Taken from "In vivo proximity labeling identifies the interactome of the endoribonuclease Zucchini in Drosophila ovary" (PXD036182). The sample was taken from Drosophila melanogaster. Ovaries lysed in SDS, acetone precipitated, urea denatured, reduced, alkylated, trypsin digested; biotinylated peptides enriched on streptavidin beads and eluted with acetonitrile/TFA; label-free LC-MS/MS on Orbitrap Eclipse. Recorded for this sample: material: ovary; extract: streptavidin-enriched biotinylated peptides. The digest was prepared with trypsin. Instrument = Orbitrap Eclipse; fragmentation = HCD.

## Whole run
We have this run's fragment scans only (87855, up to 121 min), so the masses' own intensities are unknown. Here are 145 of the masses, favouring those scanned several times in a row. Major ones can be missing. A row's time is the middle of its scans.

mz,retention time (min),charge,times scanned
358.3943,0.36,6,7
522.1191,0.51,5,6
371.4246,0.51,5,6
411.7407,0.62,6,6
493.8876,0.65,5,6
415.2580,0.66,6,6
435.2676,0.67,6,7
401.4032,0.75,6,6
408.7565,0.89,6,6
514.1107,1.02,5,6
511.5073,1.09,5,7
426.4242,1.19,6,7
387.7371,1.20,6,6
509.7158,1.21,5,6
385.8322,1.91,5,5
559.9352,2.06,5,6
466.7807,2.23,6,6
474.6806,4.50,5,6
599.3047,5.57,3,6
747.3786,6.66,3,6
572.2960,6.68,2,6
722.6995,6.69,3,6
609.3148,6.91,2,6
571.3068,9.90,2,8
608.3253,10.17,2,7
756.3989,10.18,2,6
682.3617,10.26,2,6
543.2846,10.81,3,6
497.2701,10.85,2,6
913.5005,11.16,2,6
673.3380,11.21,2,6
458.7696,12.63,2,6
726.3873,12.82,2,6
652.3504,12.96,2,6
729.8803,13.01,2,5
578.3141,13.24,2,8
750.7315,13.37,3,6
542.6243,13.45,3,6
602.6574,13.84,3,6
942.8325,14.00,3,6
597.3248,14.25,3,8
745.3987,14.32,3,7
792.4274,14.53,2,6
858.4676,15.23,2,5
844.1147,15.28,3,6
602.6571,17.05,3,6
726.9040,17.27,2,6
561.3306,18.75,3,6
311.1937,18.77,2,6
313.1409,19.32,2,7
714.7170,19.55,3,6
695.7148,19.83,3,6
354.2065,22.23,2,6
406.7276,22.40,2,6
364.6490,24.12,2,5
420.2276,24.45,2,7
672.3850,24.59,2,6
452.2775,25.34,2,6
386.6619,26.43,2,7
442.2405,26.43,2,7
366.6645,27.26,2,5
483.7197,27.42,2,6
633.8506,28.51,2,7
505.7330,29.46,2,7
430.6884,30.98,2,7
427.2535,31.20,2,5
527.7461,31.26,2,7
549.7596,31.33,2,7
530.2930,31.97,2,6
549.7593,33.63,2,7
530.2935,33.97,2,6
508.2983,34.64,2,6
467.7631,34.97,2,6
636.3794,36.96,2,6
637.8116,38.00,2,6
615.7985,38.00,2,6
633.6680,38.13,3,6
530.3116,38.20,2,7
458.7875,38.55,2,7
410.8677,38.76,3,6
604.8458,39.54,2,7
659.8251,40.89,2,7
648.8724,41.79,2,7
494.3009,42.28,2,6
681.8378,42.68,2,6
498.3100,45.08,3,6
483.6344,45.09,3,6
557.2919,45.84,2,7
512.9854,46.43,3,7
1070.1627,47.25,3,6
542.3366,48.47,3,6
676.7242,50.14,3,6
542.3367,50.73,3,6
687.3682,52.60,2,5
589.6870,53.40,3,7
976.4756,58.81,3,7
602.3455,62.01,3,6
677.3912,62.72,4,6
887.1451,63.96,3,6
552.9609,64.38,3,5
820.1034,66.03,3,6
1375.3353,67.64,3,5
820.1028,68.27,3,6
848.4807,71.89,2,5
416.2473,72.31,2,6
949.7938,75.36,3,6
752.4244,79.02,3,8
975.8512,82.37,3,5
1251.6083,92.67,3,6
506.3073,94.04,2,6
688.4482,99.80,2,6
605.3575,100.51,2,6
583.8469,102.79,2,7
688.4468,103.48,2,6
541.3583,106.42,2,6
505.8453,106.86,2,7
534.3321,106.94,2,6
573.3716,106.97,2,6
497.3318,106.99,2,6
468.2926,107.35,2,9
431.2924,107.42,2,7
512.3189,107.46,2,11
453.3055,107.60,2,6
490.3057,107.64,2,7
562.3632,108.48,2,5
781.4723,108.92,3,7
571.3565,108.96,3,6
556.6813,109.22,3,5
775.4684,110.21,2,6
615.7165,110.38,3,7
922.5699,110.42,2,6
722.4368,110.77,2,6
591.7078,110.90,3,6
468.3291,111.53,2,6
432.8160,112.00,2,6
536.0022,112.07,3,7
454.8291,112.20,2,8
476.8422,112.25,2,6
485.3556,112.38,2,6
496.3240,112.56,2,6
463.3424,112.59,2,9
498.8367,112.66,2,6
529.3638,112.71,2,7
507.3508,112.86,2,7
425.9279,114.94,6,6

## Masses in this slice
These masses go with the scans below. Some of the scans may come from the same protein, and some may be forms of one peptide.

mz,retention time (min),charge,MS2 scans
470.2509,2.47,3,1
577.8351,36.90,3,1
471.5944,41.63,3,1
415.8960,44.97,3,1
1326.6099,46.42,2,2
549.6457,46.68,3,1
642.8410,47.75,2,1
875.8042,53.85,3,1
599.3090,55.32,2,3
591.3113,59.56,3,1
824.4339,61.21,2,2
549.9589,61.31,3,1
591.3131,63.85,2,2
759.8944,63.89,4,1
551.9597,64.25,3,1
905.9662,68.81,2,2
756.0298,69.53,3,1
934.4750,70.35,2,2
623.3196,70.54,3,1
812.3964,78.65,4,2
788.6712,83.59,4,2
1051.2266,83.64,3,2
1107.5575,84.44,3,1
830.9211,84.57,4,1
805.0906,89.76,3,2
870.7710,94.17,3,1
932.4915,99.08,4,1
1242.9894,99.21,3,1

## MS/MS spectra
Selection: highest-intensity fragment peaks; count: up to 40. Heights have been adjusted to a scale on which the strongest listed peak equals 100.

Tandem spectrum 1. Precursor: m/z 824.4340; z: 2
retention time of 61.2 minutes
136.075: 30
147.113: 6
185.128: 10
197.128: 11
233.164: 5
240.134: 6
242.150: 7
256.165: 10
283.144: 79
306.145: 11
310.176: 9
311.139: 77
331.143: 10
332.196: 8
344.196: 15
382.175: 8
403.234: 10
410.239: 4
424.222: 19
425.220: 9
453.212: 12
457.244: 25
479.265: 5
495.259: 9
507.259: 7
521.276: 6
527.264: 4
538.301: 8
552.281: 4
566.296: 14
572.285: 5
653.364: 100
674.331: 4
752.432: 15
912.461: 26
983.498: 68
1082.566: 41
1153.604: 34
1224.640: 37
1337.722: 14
Explained peaks:
m/z 147.113: y1 +K
m/z 310.176: y2 +Y
m/z 457.244: y3 +F
m/z 653.364: y5 +PV
m/z 752.432: y6 +V
m/z 912.461: y7 +C(cam)
m/z 983.498: y8 +A
m/z 1082.566: y9 +V
m/z 1153.604: y10 +A
m/z 1224.640: y11 +A
m/z 1337.722: y12 +I
m/z 311.139: b2 +YF
m/z 424.222: b3 +I
m/z 495.259: b4 +A
m/z 566.296: b5 +A
m/z 538.301: y4-H2O
m/z 283.144: a2
m/z 185.128: internal IA
m/z 197.128: internal VP
m/z 242.150: internal AAV
m/z 256.165: internal IAA
m/z 331.143: internal VAC(cam)
m/z 332.196: internal FIA
m/z 344.196: internal PVF
m/z 403.234: internal FIAA
m/z 507.259: internal PVFY
m/z 136.075: immonium Y
Proposed sequence: YFIAAVAC(cam)VPVFYK
Probability: 99%
Not ruled out: none close
Protein: Reduction of Rh1, isoform A (roh, Q0E8X7)

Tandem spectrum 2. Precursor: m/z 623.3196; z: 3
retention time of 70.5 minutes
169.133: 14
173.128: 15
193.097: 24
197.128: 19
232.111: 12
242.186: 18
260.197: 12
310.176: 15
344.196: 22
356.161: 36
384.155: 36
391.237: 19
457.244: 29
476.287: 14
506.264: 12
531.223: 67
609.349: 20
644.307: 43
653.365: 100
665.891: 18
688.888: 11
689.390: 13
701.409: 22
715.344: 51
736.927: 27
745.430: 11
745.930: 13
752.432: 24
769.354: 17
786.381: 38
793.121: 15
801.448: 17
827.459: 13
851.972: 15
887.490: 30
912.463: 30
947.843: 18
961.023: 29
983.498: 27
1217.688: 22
Compared with scan 1, this peptide measures about 220.08 Da heavier. Recurring here: that scan's y2, y3, y5, y6, y7 and y8. Shifted by that mass: scan 1's b2 to 531.223 (b3 here), b3 to 644.307 (b4 here), b4 to 715.344 (b5 here), b5 to 786.381 (b6 here).
Explained peaks:
m/z 310.176: y2 +YK
m/z 457.244: y3 +F
m/z 653.365: y5 +PV
m/z 752.432: y6 +V
m/z 912.463: y7 +C(cam)
m/z 983.498: y8 +A
m/z 384.155: b2 +(cam)-YY
m/z 531.223: b3 +F
m/z 644.307: b4 +I
m/z 715.344: b5 +A
m/z 786.381: b6 +A
m/z 193.097: a1
m/z 356.161: a2
m/z 169.133: internal VP-CO
m/z 197.128: internal VP
m/z 344.196: internal PVF
Proposed sequence: (cam)-YYFIAAVAC(cam)VPVFYK
Probability: 75%
Not ruled out: none close
Protein: Reduction of Rh1, isoform A (roh, Q0E8X7), if the peptide is right

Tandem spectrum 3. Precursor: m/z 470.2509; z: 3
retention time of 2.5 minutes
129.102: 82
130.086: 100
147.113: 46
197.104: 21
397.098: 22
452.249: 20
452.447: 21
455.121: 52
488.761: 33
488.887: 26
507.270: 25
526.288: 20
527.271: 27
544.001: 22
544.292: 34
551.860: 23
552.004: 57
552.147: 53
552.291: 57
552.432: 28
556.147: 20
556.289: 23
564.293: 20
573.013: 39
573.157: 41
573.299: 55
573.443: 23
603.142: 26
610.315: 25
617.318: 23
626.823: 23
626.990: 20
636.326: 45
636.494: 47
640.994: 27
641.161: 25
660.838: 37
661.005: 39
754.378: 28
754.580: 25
Explained peaks: no ion series assigned
Proposed sequence: no peptide assigned

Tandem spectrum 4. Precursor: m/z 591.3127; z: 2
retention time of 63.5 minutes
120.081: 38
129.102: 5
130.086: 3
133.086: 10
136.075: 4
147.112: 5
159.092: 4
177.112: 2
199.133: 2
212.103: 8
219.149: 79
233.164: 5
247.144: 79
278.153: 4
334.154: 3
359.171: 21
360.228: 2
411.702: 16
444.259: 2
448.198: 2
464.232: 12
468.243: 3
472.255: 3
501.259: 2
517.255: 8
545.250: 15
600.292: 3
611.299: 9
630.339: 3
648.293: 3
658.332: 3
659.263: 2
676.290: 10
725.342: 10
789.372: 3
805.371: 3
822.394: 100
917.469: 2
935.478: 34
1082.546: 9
Explained peaks:
m/z 147.112: y1 +K
m/z 278.153: y2 +M
m/z 464.232: y3 +W
m/z 611.299: y4 +F
m/z 725.342: y5 +N
m/z 822.394: y6 +P
m/z 411.702: y6++
m/z 935.478: y7 +L
m/z 468.243: y7++
m/z 1082.546: y8 +F
m/z 247.144: b2 +VF
m/z 360.228: b3 +L
m/z 129.102: y1-H2O
m/z 130.086: y1-NH3
m/z 805.371: y6-NH3
m/z 219.149: a2
m/z 212.103: internal PN
m/z 334.154: internal FW
m/z 359.171: internal PNF
m/z 448.198: internal NFW
m/z 472.255: internal FLPN
m/z 545.250: internal PNFW
m/z 676.290: internal PNFWM
m/z 120.081: immonium F
m/z 159.092: immonium W
Proposed sequence: VFLPNFWMK
Probability: 99%
Not ruled out: none close
Protein: Large ribosomal subunit protein uL23m (mRpL23, Q9W021)

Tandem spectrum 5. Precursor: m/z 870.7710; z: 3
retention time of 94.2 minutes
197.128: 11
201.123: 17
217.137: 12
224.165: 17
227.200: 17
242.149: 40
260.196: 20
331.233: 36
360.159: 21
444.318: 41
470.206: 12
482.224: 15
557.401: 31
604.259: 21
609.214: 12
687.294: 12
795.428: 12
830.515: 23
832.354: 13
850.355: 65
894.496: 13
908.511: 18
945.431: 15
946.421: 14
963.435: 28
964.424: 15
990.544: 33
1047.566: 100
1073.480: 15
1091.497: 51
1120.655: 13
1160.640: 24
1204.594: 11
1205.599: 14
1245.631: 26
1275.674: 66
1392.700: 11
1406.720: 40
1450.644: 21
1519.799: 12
Explained peaks:
m/z 260.196: y2 +LK
m/z 331.233: y3 +A
m/z 444.318: y4 +L
m/z 557.401: y5 +I
m/z 830.515: y7 +C(cam)I
m/z 990.544: y8 +C(cam)
m/z 1047.566: y9 +G
m/z 1160.640: y10 +L
m/z 1275.674: y11 +D
m/z 1406.720: y12 +M
m/z 1519.799: y13 +I
m/z 242.149: b2 +LQ
m/z 687.294: b7
m/z 850.355: b8 +Y
m/z 963.435: b9 +L
m/z 1091.497: b10 +Q
m/z 1450.644: b13 +IMD
m/z 945.431: b9-H2O
m/z 946.421: b9-NH3
m/z 1073.480: b10-H2O
m/z 360.159: internal IMD
Proposed sequence: LQDGGSEYLQIMDLGC(cam)C(cam)IILALK
Probability: 99%
Not ruled out: none close
Protein: Replication factor C subunit 2 (Rfc37, Q9VX15)

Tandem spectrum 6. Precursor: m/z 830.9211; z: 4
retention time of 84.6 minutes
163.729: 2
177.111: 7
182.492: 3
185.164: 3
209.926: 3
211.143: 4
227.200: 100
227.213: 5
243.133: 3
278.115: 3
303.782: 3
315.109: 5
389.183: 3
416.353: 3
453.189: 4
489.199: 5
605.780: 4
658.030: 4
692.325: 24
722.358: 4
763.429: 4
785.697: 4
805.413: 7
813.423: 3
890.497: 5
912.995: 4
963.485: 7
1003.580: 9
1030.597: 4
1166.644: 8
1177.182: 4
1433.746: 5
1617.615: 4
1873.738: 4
Explained peaks:
m/z 692.325: y6
m/z 805.413: y7 +L
m/z 963.485: y9 +SA
m/z 890.497: b8
m/z 1003.580: b9 +L
m/z 1166.644: b10 +Y
m/z 489.199: internal PEFD
Proposed sequence: LLSKGYEVLYLVEAVDEYC(cam)ISALPEFDGK
Probability: 60%
Not ruled out: none close
Protein: Heat shock protein 83 (Gp93, Q9VAY2), if the peptide is right

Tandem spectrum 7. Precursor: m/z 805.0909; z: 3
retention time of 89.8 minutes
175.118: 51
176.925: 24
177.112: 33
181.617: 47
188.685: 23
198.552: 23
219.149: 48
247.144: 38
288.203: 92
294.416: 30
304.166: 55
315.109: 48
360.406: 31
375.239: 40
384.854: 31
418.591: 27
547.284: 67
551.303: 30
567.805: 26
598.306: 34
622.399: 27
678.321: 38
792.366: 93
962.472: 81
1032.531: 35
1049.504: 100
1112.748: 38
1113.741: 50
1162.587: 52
Explained peaks:
m/z 175.118: y1 +R
m/z 288.203: y2 +L
m/z 547.284: y5 +SGD
m/z 678.321: y6 +M
m/z 792.366: y7 +N
m/z 962.472: y9 +GI
m/z 1049.504: y10 +S
m/z 1162.587: y11 +L
m/z 247.144: b2 +VF
m/z 304.166: b3 +G
m/z 219.149: a2
Proposed sequence: VFGVFFPTVTGVLSGINMSGDLR
Probability: 90%
Not ruled out: none close
Protein: Solute carrier family 12 member 8 (EG:8D8.3, O46100)

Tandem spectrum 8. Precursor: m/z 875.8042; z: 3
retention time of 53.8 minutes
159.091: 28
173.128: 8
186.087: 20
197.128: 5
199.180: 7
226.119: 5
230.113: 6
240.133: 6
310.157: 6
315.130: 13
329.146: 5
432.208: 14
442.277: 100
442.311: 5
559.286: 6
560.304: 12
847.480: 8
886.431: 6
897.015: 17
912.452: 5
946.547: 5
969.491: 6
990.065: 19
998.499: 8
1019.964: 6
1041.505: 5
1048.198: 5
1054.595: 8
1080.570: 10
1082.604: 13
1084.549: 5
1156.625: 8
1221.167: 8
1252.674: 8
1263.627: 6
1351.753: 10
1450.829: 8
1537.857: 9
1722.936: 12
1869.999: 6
Explained peaks:
m/z 442.277: y4
m/z 847.480: y16++
m/z 897.015: y17++ +V
m/z 946.547: y18++ +V
m/z 990.065: y19++ +S
m/z 1082.604: y21++ +GQ
m/z 186.087: b2 +AN
m/z 315.130: b3 +E
Proposed sequence: ANEFGQSVVVIAATTRPDVLDPGLR
Probability: 90%
Not ruled out: none close
Protein: Smallminded, isoform A (smid, Q9VS62)

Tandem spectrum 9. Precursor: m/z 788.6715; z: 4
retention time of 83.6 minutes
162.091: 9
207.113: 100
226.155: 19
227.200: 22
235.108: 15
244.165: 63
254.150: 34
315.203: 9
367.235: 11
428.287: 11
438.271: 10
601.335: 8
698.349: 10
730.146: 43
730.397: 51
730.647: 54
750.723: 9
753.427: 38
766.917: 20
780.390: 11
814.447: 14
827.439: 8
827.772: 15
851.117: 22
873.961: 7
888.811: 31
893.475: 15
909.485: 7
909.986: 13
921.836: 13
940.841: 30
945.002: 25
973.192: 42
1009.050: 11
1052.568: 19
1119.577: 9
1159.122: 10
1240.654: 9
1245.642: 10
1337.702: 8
Explained peaks:
m/z 244.165: y2 +PK
m/z 315.203: y3 +A
m/z 428.287: y4 +L
m/z 766.917: y13++
m/z 873.961: y15++ +VD
m/z 909.485: y16++ +A
m/z 945.002: y17++ +A
m/z 1009.050: y18++ +K
m/z 1052.568: y19++ +S
m/z 1159.122: y21++ +NV
m/z 1240.654: y22++ +Y
m/z 827.439: y22+++
m/z 851.117: y23+++ +A
m/z 888.811: y24+++ +L
m/z 921.836: y25+++ +V
m/z 940.841: y26+++ +G
m/z 973.192: y27+++ +P
m/z 730.146: y27++++
m/z 235.108: b2 +SF
m/z 601.335: b6
m/z 226.155: y2-H2O
m/z 207.113: a2
m/z 254.150: internal PGV
m/z 367.235: internal PGVL
m/z 438.271: internal PGVLA
m/z 730.397: y27++++ isotope
m/z 730.647: y27++++ 2nd isotope
m/z 827.772: y22+++ isotope
m/z 909.986: y16++ isotope
Proposed sequence: SFPGVLAYNVSKAAVDQFTRC(cam)VALELAPK
Probability: 99%
Not ruled out: none close
Protein: RE01652p (Dmel\CG12171, Q9VNF3)

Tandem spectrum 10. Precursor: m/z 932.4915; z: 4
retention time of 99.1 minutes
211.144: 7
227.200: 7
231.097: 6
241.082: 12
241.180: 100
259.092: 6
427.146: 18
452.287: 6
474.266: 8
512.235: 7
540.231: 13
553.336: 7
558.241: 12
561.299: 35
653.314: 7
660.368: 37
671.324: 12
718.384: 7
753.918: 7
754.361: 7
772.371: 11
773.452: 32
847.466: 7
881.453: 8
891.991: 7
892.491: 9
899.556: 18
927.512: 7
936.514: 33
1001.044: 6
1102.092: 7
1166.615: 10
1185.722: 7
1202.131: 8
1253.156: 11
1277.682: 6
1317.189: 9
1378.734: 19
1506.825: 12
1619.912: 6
Explained peaks:
m/z 474.266: y4
m/z 561.299: y5 +S
m/z 660.368: y6 +V
m/z 773.452: y7 +I
m/z 936.514: y8 +Y
m/z 1277.682: y11 +NNL
m/z 1378.734: y12 +T
m/z 1506.825: y13 +K
m/z 753.918: y13++
m/z 1619.912: y14 +I
m/z 891.991: y15++ +Y
m/z 927.512: y16++ +A
m/z 1001.044: y17++ +F
m/z 1102.092: y19++ +TT
m/z 1166.615: y20++ +E
m/z 1202.131: y21++ +A
m/z 259.092: b2 +EE
m/z 558.241: b5 +EGL
m/z 671.324: b6 +I
m/z 772.371: b7 +T
m/z 241.082: b2-H2O
m/z 427.146: b4-H2O
m/z 540.231: b5-H2O
m/z 653.314: b6-H2O
m/z 754.361: b7-H2O
m/z 231.097: a2
m/z 211.144: internal PI
m/z 452.287: internal PILQ
m/z 553.336: internal PILQT
m/z 892.491: y15++ isotope
Proposed sequence: EEEGLITPILQTAETTFAYIKTNNLYIVSTTPR
Probability: 99%
Not ruled out: none close
Protein: Adaptor protein complex 1, mu subunit (AP-1mu, O62531)

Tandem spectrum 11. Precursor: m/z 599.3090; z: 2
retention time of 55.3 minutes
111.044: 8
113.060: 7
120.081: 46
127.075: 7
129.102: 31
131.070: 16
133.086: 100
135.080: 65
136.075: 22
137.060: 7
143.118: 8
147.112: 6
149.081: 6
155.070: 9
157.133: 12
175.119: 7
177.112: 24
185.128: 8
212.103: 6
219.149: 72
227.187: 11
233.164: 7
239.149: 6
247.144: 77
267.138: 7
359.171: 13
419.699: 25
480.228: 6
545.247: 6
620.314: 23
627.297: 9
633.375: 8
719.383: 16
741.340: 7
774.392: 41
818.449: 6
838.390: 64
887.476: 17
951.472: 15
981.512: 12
Relative to scan 4, this peptide measures about 15.99 Da heavier. Recurring here: that scan's b2 and y1. Moved by the same mass, divided by the ion's charge: scan 4's y3 to 480.228, y4 to 627.297, y5 to 741.340, y6 to 838.390, y6++ to 419.699.
Explained peaks:
m/z 147.112: y1 +K
m/z 480.228: y3 +WM(ox)
m/z 627.297: y4 +F
m/z 741.340: y5 +N
m/z 838.390: y6 +P
m/z 419.699: y6++
m/z 951.472: y7 +L
m/z 247.144: b2 +VF
m/z 129.102: y1-H2O
m/z 774.392: y6-CH4SO
m/z 887.476: y7-CH4SO
m/z 219.149: a2
m/z 359.171: internal PNF
m/z 545.247: internal PNFW
m/z 120.081: immonium F
Proposed sequence: VFLPNFWM(ox)K
Probability: 99%
Not ruled out: none close
Protein: Large ribosomal subunit protein uL23m (mRpL23, Q9W021)
Further peaks fit a co-eluting peptide: AIIASNIMYVVGQYPR [z=3] - y1 175.119, b2 185.128, y5 620.314, y6 719.383, y7 818.449, y8 981.512

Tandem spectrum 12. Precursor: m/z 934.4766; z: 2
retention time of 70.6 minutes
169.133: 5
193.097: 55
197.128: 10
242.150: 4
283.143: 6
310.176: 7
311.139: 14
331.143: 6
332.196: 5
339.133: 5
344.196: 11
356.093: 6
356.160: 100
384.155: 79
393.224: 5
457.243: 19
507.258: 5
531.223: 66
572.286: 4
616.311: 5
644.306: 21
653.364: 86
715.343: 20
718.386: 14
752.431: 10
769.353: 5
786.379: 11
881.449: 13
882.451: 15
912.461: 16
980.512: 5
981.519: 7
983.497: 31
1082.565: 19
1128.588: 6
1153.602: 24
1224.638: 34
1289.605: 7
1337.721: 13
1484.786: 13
Relative to scan 1, the neutral mass is about 220.09 Da heavier. Shared peaks include scan 1's y5, y6, y7, y8, y9, y10, y11 and y12. Shifted by that mass: scan 1's b2 to 531.223 (b3 here), b3 to 644.306 (b4 here), b4 to 715.343 (b5 here), b5 to 786.379 (b6 here).
Explained peaks:
m/z 310.176: y2 +YK
m/z 457.243: y3 +F
m/z 653.364: y5 +PV
m/z 752.431: y6 +V
m/z 912.461: y7 +C(cam)
m/z 983.497: y8 +A
m/z 1082.565: y9 +V
m/z 1153.602: y10 +A
m/z 1224.638: y11 +A
m/z 1337.721: y12 +I
m/z 1484.786: y13 +F
m/z 384.155: b2 +(cam)-YY
m/z 531.223: b3 +F
m/z 644.306: b4 +I
m/z 715.343: b5 +A
m/z 786.379: b6 +A
m/z 193.097: a1
m/z 356.160: a2
m/z 616.311: a4
m/z 169.133: internal VP-CO
m/z 197.128: internal VP
m/z 242.150: internal AAV
m/z 283.143: internal YF-CO
m/z 311.139: internal YF
m/z 331.143: internal VAC(cam)
m/z 332.196: internal FIA
m/z 344.196: internal PVF
m/z 507.258: internal PVFY
Proposed sequence: (cam)-YYFIAAVAC(cam)VPVFYK
Probability: 70%
Not ruled out: none close
Protein: Reduction of Rh1, isoform A (roh, Q0E8X7), if the peptide is right

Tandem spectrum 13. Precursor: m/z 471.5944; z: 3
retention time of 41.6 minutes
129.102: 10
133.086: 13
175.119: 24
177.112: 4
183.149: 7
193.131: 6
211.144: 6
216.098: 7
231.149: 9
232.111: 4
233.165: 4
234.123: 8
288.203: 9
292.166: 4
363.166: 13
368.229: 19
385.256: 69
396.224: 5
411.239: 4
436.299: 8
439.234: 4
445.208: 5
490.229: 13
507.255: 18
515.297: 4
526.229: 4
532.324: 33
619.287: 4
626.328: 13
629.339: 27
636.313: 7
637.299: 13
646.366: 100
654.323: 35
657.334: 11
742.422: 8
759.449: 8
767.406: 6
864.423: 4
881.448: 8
Explained peaks:
m/z 175.119: y1 +R
m/z 288.203: y2 +I
m/z 385.256: y3 +P
m/z 193.131: y3++
m/z 532.324: y4 +F
m/z 646.366: y5 +N
m/z 759.449: y6 +I
m/z 292.166: b2 +KY
m/z 507.255: b4 +SQ
m/z 654.323: b5 +F
m/z 767.406: b6 +I
m/z 881.448: b7 +N
m/z 368.229: y3-NH3
m/z 515.297: y4-NH3
m/z 629.339: y5-NH3
m/z 742.422: y6-NH3
m/z 490.229: b4-NH3
m/z 636.313: b5-H2O
m/z 637.299: b5-NH3
m/z 864.423: b7-NH3
m/z 626.328: a5
m/z 183.149: internal PI-CO
m/z 211.144: internal PI
m/z 216.098: internal SQ
m/z 363.166: internal SQF
m/z 526.229: internal YSQF
Proposed sequence: KYSQFINFPIR
Probability: 99%
Not ruled out: none close
Protein: Heat shock protein 83 (Gp93, Q9VAY2)

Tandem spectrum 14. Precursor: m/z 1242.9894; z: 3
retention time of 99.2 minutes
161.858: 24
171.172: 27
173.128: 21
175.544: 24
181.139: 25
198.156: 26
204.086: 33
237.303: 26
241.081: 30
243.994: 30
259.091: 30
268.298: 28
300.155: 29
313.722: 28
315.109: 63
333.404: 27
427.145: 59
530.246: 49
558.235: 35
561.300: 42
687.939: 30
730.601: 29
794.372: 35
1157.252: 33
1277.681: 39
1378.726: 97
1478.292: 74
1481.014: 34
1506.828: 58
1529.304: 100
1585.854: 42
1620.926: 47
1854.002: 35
The same neutral mass as scan 10, at another charge and at about the same time. The peaks in common include scan 10's b2, b5, y5, y11, y12 and y13.
Explained peaks:
m/z 561.300: y5
m/z 1277.681: y11
m/z 1378.726: y12 +T
m/z 1506.828: y13 +K
m/z 1854.002: y16 +AYI
m/z 1478.292: y26++
m/z 259.091: b2 +EE
m/z 558.235: b5 +EGL
m/z 241.081: b2-H2O
m/z 427.145: b4-H2O
m/z 530.246: a5
m/z 300.155: internal EGL
Proposed sequence: EEEGLITPILQTAETTFAYIKTNNLYIVSTTPR
Probability: 90%
Not ruled out: none close
Protein: Adaptor protein complex 1, mu subunit (AP-1mu, O62531)

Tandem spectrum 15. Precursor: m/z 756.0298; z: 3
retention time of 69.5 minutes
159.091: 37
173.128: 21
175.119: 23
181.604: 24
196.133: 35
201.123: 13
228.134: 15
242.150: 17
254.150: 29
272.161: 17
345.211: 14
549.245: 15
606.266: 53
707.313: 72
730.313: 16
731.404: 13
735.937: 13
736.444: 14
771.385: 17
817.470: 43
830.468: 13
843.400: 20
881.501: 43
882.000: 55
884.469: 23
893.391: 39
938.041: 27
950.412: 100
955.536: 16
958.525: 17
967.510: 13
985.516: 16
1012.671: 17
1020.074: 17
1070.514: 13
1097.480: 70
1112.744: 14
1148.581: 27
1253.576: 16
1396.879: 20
Explained peaks:
m/z 175.119: y1 +R
m/z 549.245: y4 +NME
m/z 606.266: y5 +G
m/z 707.313: y6 +T
m/z 893.391: y7 +W
m/z 950.412: y8 +G
m/z 1097.480: y9 +F
m/z 1253.576: y11 +GV
m/z 201.123: b2 +LS
m/z 730.313: b7
m/z 843.400: b8 +L
m/z 173.128: a2
m/z 228.134: internal VAG
m/z 159.091: immonium W
Proposed sequence: LSNSPC(cam)ALVAGVFGWTGNMER
Probability: 99%
Not ruled out: none close
Protein: Heat shock protein 83 (Gp93, Q9VAY2)

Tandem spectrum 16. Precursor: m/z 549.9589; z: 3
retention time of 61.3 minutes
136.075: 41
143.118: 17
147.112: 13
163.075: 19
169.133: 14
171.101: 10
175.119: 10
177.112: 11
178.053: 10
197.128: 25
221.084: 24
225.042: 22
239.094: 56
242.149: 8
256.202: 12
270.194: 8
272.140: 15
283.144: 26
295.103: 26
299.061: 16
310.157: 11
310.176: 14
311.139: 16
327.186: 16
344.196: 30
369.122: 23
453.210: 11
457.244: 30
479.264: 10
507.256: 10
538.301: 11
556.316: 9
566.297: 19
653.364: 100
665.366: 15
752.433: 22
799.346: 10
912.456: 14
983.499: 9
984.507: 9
Same neutral mass as scan 1, at another charge and at about the same time. Shared peaks include that scan's b5, y1, y2, y3, y5, y6, y7 and y8.
Explained peaks:
m/z 147.112: y1 +K
m/z 310.176: y2 +Y
m/z 457.244: y3 +F
m/z 556.316: y4 +V
m/z 653.364: y5 +P
m/z 327.186: y5++
m/z 752.433: y6 +V
m/z 912.456: y7 +C(cam)
m/z 983.499: y8 +A
m/z 311.139: b2 +YF
m/z 566.297: b5 +IAA
m/z 665.366: b6 +V
m/z 538.301: y4-H2O
m/z 283.144: a2
m/z 169.133: internal VP-CO
m/z 197.128: internal VP
m/z 242.149: internal AAV
m/z 344.196: internal PVF
m/z 507.256: internal PVFY
m/z 136.075: immonium Y
m/z 984.507: y8 isotope
Proposed sequence: YFIAAVAC(cam)VPVFYK
Probability: 99%
Not ruled out: none close
Protein: Reduction of Rh1, isoform A (roh, Q0E8X7)

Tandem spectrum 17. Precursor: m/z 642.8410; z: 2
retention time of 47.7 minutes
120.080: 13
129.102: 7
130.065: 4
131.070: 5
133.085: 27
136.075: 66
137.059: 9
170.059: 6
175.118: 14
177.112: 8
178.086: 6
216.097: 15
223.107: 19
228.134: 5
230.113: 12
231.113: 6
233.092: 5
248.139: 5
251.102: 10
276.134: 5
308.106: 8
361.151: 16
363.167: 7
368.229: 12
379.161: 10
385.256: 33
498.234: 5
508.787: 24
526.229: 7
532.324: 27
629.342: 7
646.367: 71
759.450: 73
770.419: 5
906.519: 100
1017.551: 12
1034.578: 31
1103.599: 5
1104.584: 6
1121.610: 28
Compared with scan 13, the neutral mass is about 128.09 Da lighter. The peaks in common include that scan's y1, y3, y4, y5 and y6. Moved by the same mass: that scan's b4 to 379.161 (b3 here), b5 to 526.229 (b4 here).
Explained peaks:
m/z 175.118: y1 +R
m/z 385.256: y3 +PI
m/z 532.324: y4 +F
m/z 646.367: y5 +N
m/z 759.450: y6 +I
m/z 906.519: y7 +F
m/z 1034.578: y8 +Q
m/z 1121.610: y9 +S
m/z 251.102: b2 +YS
m/z 379.161: b3 +Q
m/z 526.229: b4 +F
m/z 368.229: y3-NH3
m/z 629.342: y5-NH3
m/z 1017.551: y8-NH3
m/z 1103.599: y9-H2O
m/z 1104.584: y9-NH3
m/z 233.092: b2-H2O
m/z 361.151: b3-H2O
m/z 223.107: a2
m/z 498.234: a4
m/z 216.097: internal SQ
m/z 228.134: internal IN
m/z 248.139: internal QF-CO
m/z 276.134: internal QF
m/z 363.167: internal SQF
m/z 120.080: immonium F
m/z 136.075: immonium Y
Proposed sequence: YSQFINFPIR
Probability: 99%
Not ruled out: none close
Protein: Heat shock protein 83 (Gp93, Q9VAY2)

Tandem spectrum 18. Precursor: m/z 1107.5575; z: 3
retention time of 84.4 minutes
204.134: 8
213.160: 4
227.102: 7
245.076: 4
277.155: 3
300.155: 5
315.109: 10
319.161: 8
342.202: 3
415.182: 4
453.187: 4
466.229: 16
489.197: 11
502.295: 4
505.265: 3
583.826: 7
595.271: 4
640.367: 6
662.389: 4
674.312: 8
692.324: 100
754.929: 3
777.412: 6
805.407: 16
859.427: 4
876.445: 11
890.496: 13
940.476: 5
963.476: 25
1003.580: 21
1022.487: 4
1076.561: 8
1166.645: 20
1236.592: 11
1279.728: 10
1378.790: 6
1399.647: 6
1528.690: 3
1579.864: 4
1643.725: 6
Explained peaks:
m/z 204.134: y2 +GK
m/z 319.161: y3 +D
m/z 466.229: y4 +F
m/z 595.271: y5 +E
m/z 692.324: y6 +P
m/z 805.407: y7 +L
m/z 876.445: y8 +A
m/z 963.476: y9 +S
m/z 1076.561: y10 +I
m/z 1236.592: y11 +C(cam)
m/z 1399.647: y12 +Y
m/z 1528.690: y13 +E
m/z 1643.725: y14 +D
m/z 662.389: b6
m/z 890.496: b8 +EV
m/z 1003.580: b9 +L
m/z 502.295: b9++
m/z 1166.645: b10 +Y
m/z 583.826: b10++
m/z 1279.728: b11 +L
m/z 640.367: b11++
m/z 1378.790: b12 +V
m/z 674.312: y6-H2O
m/z 213.160: internal VL
m/z 227.102: internal PE
m/z 245.076: internal DE
m/z 277.155: internal LY
m/z 300.155: internal VEA
m/z 342.202: internal EVL
m/z 415.182: internal EAVD
m/z 489.197: internal PEFD
m/z 505.265: internal YEVL
Proposed sequence: LLSKGYEVLYLVEAVDEYC(cam)ISALPEFDGK
Probability: 99%
Not ruled out: none close
Protein: Heat shock protein 83 (Gp93, Q9VAY2)

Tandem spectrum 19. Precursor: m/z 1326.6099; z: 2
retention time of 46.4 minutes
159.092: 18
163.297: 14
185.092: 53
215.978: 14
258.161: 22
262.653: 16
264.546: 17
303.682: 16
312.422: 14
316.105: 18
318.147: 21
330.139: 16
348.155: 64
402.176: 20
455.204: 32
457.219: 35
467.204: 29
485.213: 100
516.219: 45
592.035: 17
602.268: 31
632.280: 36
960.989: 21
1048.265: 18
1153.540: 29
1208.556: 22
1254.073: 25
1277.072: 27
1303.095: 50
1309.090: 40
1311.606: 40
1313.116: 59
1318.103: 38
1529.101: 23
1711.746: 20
Explained peaks: no ion series assigned
Proposed sequence: no reliable match

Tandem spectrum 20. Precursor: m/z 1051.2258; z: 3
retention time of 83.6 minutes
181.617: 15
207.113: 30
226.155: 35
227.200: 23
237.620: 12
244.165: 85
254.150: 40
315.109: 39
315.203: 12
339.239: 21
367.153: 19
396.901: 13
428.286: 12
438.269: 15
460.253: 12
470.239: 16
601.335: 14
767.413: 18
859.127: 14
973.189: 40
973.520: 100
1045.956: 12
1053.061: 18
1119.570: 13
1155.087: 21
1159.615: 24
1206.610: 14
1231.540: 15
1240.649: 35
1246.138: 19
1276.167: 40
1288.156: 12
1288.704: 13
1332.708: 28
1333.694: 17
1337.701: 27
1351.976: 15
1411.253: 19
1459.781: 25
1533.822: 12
The same neutral mass as scan 9, at another charge and at about the same time. The peaks in common include scan 9's b6, y2, y3, y4, y22++ and y27+++.
Explained peaks:
m/z 244.165: y2 +PK
m/z 315.203: y3 +A
m/z 428.286: y4 +L
m/z 1240.649: y22++
m/z 1276.167: y23++ +A
m/z 1332.708: y24++ +L
m/z 973.189: y27+++ +PGV
m/z 601.335: b6
m/z 226.155: y2-H2O
m/z 470.239: b5-H2O
m/z 207.113: a2
m/z 254.150: internal PGV
m/z 438.269: internal PGVLA
m/z 973.520: y27+++ isotope
Proposed sequence: SFPGVLAYNVSKAAVDQFTRC(cam)VALELAPK
Probability: 60%
Not ruled out: none close
Protein: RE01652p (Dmel\CG12171, Q9VNF3), if the peptide is right

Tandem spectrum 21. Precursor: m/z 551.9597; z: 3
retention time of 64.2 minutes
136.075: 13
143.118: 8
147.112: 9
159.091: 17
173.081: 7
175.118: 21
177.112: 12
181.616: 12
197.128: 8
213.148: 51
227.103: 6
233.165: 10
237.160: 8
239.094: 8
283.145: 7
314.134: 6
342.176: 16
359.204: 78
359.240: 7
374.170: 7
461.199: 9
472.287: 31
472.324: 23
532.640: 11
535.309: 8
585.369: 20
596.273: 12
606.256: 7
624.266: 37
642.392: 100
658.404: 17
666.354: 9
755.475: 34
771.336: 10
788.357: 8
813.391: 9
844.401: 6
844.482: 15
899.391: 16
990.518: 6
Explained peaks:
m/z 175.118: y1 +R
m/z 359.204: y3 +PS
m/z 472.287: y4 +L
m/z 585.369: y5 +L
m/z 642.392: y6 +G
m/z 755.475: y7 +L
m/z 314.134: b3 +SPE
m/z 461.199: b4 +F
m/z 624.266: b5 +Y
m/z 771.336: b6 +F
m/z 899.391: b7 +Q
m/z 342.176: y3-NH3
m/z 606.256: b5-H2O
m/z 596.273: a5
m/z 227.103: internal PE
m/z 374.170: internal PEF
m/z 136.075: immonium Y
Proposed sequence: SPEFYFQLGLLPSR
Probability: 99%
Not ruled out: none close
Protein: Smallminded, isoform A (smid, Q9VS62)

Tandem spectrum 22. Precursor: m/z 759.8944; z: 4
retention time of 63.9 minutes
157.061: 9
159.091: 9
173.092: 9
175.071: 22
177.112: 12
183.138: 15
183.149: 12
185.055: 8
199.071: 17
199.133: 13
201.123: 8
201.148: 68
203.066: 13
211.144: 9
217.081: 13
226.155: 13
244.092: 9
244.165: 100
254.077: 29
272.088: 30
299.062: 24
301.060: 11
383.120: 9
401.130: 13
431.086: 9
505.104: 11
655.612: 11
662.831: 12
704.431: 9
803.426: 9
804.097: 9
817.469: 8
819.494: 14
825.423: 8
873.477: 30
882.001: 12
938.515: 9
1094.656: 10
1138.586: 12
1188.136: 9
Explained peaks:
m/z 244.165: y2 +PK
m/z 819.494: y7
m/z 1094.656: y9 +FK
m/z 803.426: y21+++
m/z 873.477: y23+++ +PL
m/z 203.066: b2 +DS
m/z 226.155: y2-H2O
m/z 185.055: b2-H2O
m/z 272.088: b3-H2O
m/z 401.130: b4-H2O
m/z 175.071: a2
Proposed sequence: DSSEPLTQTHFIAEGEVTFKSLLYVPK
Probability: 60%
Not ruled out: none close
Protein: Heat shock protein 83 (Gp93, Q9VAY2), if the peptide is right

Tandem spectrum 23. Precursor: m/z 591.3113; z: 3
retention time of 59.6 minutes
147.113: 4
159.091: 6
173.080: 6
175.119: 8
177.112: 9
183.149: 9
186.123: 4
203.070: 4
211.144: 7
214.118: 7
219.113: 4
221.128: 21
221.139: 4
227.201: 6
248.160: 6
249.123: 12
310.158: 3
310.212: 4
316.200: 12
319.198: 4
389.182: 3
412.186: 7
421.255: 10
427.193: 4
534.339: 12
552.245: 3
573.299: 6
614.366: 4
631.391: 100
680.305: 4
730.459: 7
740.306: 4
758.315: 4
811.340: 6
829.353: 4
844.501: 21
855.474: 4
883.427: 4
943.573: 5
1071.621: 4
Explained peaks:
m/z 175.119: y1 +R
m/z 421.255: y3 +VF
m/z 534.339: y4 +I
m/z 631.391: y5 +P
m/z 316.200: y5++
m/z 730.459: y6 +V
m/z 844.501: y7 +N
m/z 943.573: y8 +V
m/z 1071.621: y10 +GA
m/z 249.123: b2 +TF
m/z 412.186: b3 +Y
m/z 758.315: b7
m/z 829.353: b8 +A
m/z 614.366: y5-NH3
m/z 740.306: b7-H2O
m/z 811.340: b8-H2O
m/z 221.128: a2
m/z 183.149: internal PI-CO
m/z 186.123: internal VN-CO
m/z 211.144: internal PI
m/z 214.118: internal VN
m/z 310.212: internal VPI
Proposed sequence: TFYMSAGAVNVPIVFR
Probability: 99%
Not ruled out: none close
Protein: Pyruvate dehydrogenase E1 component subunit beta, mitochondrial (Pdhb, Q7K5K3)

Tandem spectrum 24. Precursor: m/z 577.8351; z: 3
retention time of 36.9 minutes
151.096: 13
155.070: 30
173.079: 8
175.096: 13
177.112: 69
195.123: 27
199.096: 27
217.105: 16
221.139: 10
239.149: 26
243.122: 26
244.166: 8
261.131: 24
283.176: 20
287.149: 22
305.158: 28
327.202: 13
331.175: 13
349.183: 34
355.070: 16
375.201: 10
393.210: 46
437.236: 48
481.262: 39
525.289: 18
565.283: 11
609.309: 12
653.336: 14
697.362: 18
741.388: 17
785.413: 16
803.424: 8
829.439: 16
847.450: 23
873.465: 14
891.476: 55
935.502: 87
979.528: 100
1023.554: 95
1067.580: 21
Explained peaks: no ion series assigned
Proposed sequence: unknown

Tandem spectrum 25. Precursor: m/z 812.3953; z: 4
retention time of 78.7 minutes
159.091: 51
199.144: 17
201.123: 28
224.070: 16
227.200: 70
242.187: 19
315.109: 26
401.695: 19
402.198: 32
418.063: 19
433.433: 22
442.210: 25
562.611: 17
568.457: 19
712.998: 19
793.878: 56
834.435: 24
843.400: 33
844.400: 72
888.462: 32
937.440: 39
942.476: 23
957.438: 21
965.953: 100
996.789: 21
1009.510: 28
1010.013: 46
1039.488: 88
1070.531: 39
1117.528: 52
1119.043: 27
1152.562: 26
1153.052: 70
Explained peaks:
m/z 793.878: y14++
m/z 844.400: y15++ +T
m/z 937.440: y16++ +W
m/z 965.953: y17++ +G
m/z 1039.488: y18++ +F
m/z 1117.528: y20++ +GV
m/z 1153.052: y21++ +A
m/z 201.123: b2 +LS
m/z 402.198: b4 +NS
m/z 843.400: b8
m/z 942.476: b9 +V
m/z 1070.531: b11 +AG
m/z 957.438: y17-NH3++
m/z 1152.562: b12-NH3
m/z 442.210: internal PC(cam)AL
m/z 159.091: immonium W
Proposed sequence: LSNSPC(cam)ALVAGVFGWTGNMERLAMSNAHQK
Probability: 90%
Not ruled out: none close
Protein: Heat shock protein 83 (Gp93, Q9VAY2)

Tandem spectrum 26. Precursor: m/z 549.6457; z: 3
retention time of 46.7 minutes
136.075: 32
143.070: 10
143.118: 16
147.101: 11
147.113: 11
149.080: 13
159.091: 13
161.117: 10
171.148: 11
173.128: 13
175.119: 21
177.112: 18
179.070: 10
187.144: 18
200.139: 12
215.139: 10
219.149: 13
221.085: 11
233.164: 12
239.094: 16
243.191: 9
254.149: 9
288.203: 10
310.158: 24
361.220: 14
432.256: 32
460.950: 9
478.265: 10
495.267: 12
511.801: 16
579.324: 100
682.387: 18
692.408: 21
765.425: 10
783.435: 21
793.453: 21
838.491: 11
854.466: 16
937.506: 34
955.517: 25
Explained peaks:
m/z 175.119: y1 +R
m/z 361.220: y3 +SV
m/z 432.256: y4 +A
m/z 579.324: y5 +F
m/z 692.408: y6 +I
m/z 793.453: y7 +T
m/z 682.387: b6
m/z 783.435: b7 +T
m/z 854.466: b8 +A
m/z 955.517: b9 +T
m/z 478.265: b9++
m/z 765.425: b7-H2O
m/z 937.506: b9-H2O
m/z 173.128: a2
m/z 187.144: internal TI-CO
m/z 215.139: internal TI
Proposed sequence: SIRPLDTATIFASVR
Probability: 99%
Not ruled out: none close
Protein: Pyruvate dehydrogenase E1 component subunit beta, mitochondrial (Pdhb, Q7K5K3)

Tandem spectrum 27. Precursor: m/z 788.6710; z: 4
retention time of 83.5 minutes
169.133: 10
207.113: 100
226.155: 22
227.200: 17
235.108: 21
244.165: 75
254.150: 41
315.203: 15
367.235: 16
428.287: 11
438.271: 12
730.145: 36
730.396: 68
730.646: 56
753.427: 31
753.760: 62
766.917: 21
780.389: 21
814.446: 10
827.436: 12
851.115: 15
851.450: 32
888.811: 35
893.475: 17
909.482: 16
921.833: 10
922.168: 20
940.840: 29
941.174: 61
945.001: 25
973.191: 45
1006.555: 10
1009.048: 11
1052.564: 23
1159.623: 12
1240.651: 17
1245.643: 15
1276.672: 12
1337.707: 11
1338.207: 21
Same precursor as scan 9 and at about the same time. Shared peaks include that scan's y22++, y22+++, y23+++, y24+++, y25+++, y26+++, y27+++ and y27++++.
Explained peaks:
m/z 244.165: y2 +PK
m/z 315.203: y3 +A
m/z 428.287: y4 +L
m/z 766.917: y13++
m/z 909.482: y16++ +AVD
m/z 945.001: y17++ +A
m/z 1009.048: y18++ +K
m/z 1052.564: y19++ +S
m/z 1240.651: y22++ +YNV
m/z 827.436: y22+++
m/z 851.115: y23+++ +A
m/z 888.811: y24+++ +L
m/z 921.833: y25+++ +V
m/z 940.840: y26+++ +G
m/z 973.191: y27+++ +P
m/z 730.145: y27++++
m/z 235.108: b2 +SF
m/z 226.155: y2-H2O
m/z 207.113: a2
m/z 254.150: internal PGV
m/z 367.235: internal PGVL
m/z 438.271: internal PGVLA
m/z 730.396: y27++++ isotope
m/z 730.646: y27++++ 2nd isotope
m/z 851.450: y23+++ isotope
m/z 922.168: y25+++ isotope
m/z 941.174: y26+++ isotope
Proposed sequence: SFPGVLAYNVSKAAVDQFTRC(cam)VALELAPK
Probability: 99%
Not ruled out: none close
Protein: RE01652p (Dmel\CG12171, Q9VNF3)

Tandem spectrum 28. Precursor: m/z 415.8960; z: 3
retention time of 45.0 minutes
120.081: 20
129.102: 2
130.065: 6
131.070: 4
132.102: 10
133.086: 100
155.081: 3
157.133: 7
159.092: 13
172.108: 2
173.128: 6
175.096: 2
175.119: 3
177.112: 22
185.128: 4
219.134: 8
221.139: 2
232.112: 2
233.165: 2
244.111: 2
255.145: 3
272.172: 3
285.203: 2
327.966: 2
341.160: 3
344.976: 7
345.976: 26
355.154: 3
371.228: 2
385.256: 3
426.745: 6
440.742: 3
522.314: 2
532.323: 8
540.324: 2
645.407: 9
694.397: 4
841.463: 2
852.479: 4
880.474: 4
Explained peaks:
m/z 132.102: y1 +I
m/z 219.134: y2 +S
m/z 285.203: b2 +KR
m/z 540.324: b5 +PGT
m/z 694.397: b7 +PG
m/z 880.474: b8 +W
m/z 440.742: b8++
m/z 522.314: b5-H2O
m/z 852.479: a8
m/z 341.160: internal PGW
m/z 120.081: immonium F
m/z 159.092: immonium W
Proposed sequence: KRPGTPGWFSI
Probability: 99%
Not ruled out: none close
Protein: Large ribosomal subunit protein uL23m (mRpL23, Q9W021)

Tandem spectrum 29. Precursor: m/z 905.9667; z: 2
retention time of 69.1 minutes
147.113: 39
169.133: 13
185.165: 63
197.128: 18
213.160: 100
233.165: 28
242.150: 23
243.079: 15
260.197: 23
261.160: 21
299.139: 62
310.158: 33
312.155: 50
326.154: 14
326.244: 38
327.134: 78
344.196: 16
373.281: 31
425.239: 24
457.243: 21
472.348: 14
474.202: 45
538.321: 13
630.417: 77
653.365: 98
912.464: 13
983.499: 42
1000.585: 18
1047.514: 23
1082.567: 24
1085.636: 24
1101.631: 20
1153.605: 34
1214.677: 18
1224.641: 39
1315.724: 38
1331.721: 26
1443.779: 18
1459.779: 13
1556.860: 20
Relative to scan 16, the neutral mass is about 163.06 Da heavier. The peaks in common include scan 16's y1, y3, y5, y7 and y8. Shifted by that mass: that scan's b2 to 474.202 (b3 here).
Explained peaks:
m/z 147.113: y1 +K
m/z 457.243: y3 +FY
m/z 653.365: y5 +PV
m/z 912.464: y7 +C(cam)V
m/z 983.499: y8 +A
m/z 1082.567: y9 +V
m/z 1153.605: y10 +A
m/z 1224.641: y11 +A
m/z 327.134: b2 +YY
m/z 474.202: b3 +F
m/z 299.139: a2
m/z 242.150: internal AAV
m/z 344.196: internal PVF
Proposed sequence: YYFIAAVAC(cam)VPVFYK
Probability: 99%
Not ruled out: none close
Protein: Reduction of Rh1, isoform A (roh, Q0E8X7)

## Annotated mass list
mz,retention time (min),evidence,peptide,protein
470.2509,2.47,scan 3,unknown,-
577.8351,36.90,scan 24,unknown,-
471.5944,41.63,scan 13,KYSQFINFPIR,Gp93
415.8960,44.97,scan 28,KRPGTPGWFSI,mRpL23
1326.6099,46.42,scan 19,unknown,-
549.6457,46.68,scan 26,SIRPLDTATIFASVR,Pdhb
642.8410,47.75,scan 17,YSQFINFPIR,Gp93
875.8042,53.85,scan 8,ANEFGQSVVVIAATTRPDVLDPGLR,smid
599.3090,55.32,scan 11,VFLPNFWM(ox)K,mRpL23
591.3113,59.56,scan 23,TFYMSAGAVNVPIVFR,Pdhb
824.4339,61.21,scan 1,YFIAAVAC(cam)VPVFYK,roh
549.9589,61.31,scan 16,YFIAAVAC(cam)VPVFYK,roh
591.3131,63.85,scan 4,VFLPNFWMK,mRpL23
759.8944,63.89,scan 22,DSSEPLTQTHFIAEGEVTFKSLLYVPK (uncertain),"Gp93, if the peptide is right"
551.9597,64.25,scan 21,SPEFYFQLGLLPSR,smid
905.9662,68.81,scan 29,YYFIAAVAC(cam)VPVFYK,roh
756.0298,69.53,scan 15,LSNSPC(cam)ALVAGVFGWTGNMER,Gp93
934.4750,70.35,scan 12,(cam)-YYFIAAVAC(cam)VPVFYK (uncertain),"roh, if the peptide is right"
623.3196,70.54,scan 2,(cam)-YYFIAAVAC(cam)VPVFYK (uncertain),"roh, if the peptide is right"
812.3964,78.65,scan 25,LSNSPC(cam)ALVAGVFGWTGNMERLAMSNAHQK,Gp93
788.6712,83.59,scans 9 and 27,SFPGVLAYNVSKAAVDQFTRC(cam)VALELAPK,RE01652p (Q9VNF3)
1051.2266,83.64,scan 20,SFPGVLAYNVSKAAVDQFTRC(cam)VALELAPK (uncertain),"RE01652p (Q9VNF3), if the peptide is right"
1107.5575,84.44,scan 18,LLSKGYEVLYLVEAVDEYC(cam)ISALPEFDGK,Gp93
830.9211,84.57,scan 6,LLSKGYEVLYLVEAVDEYC(cam)ISALPEFDGK (uncertain),"Gp93, if the peptide is right"
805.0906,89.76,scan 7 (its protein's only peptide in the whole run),VFGVFFPTVTGVLSGINMSGDLR,EG:8D8.3 (rests on one peptide)
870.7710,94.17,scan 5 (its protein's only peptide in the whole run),LQDGGSEYLQIMDLGC(cam)C(cam)IILALK,Rfc37 (rests on one peptide)
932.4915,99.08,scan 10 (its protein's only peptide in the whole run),EEEGLITPILQTAETTFAYIKTNNLYIVSTTPR,AP-1mu (rests on one peptide)
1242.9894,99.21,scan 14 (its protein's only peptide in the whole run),EEEGLITPILQTAETTFAYIKTNNLYIVSTTPR,AP-1mu (rests on one peptide)

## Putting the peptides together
- Scans 1, 16 and 29: 2 peptides of Reduction of Rh1, isoform A (roh, Q0E8X7). These scans cover residues 42-56 of its 82 residues. Scans 2 and 12 may belong here too.
- Scans 4, 11 and 28: 2 peptides of Large ribosomal subunit protein uL23m (mRpL23, Q9W021). These scans cover residues 18-26 and 140-150 of its 150 residues.
- Scans 8 and 21: 2 peptides of Smallminded, isoform A (smid, Q9VS62). These scans cover residues 272-285 and 383-407 of its 944 residues.
- Scans 13, 15, 17, 18 and 25: 5 peptides of Heat shock protein 83 (Gp93, Q9VAY2). These scans cover residues 270-280, 555-583 and 637-666 of its 787 residues. Scans 6 and 22 may belong here too.
- Scans 23 and 26: 2 peptides of Pyruvate dehydrogenase E1 component subunit beta, mitochondrial (Pdhb, Q7K5K3). These scans cover residues 126-141 and 266-280 of its 365 residues.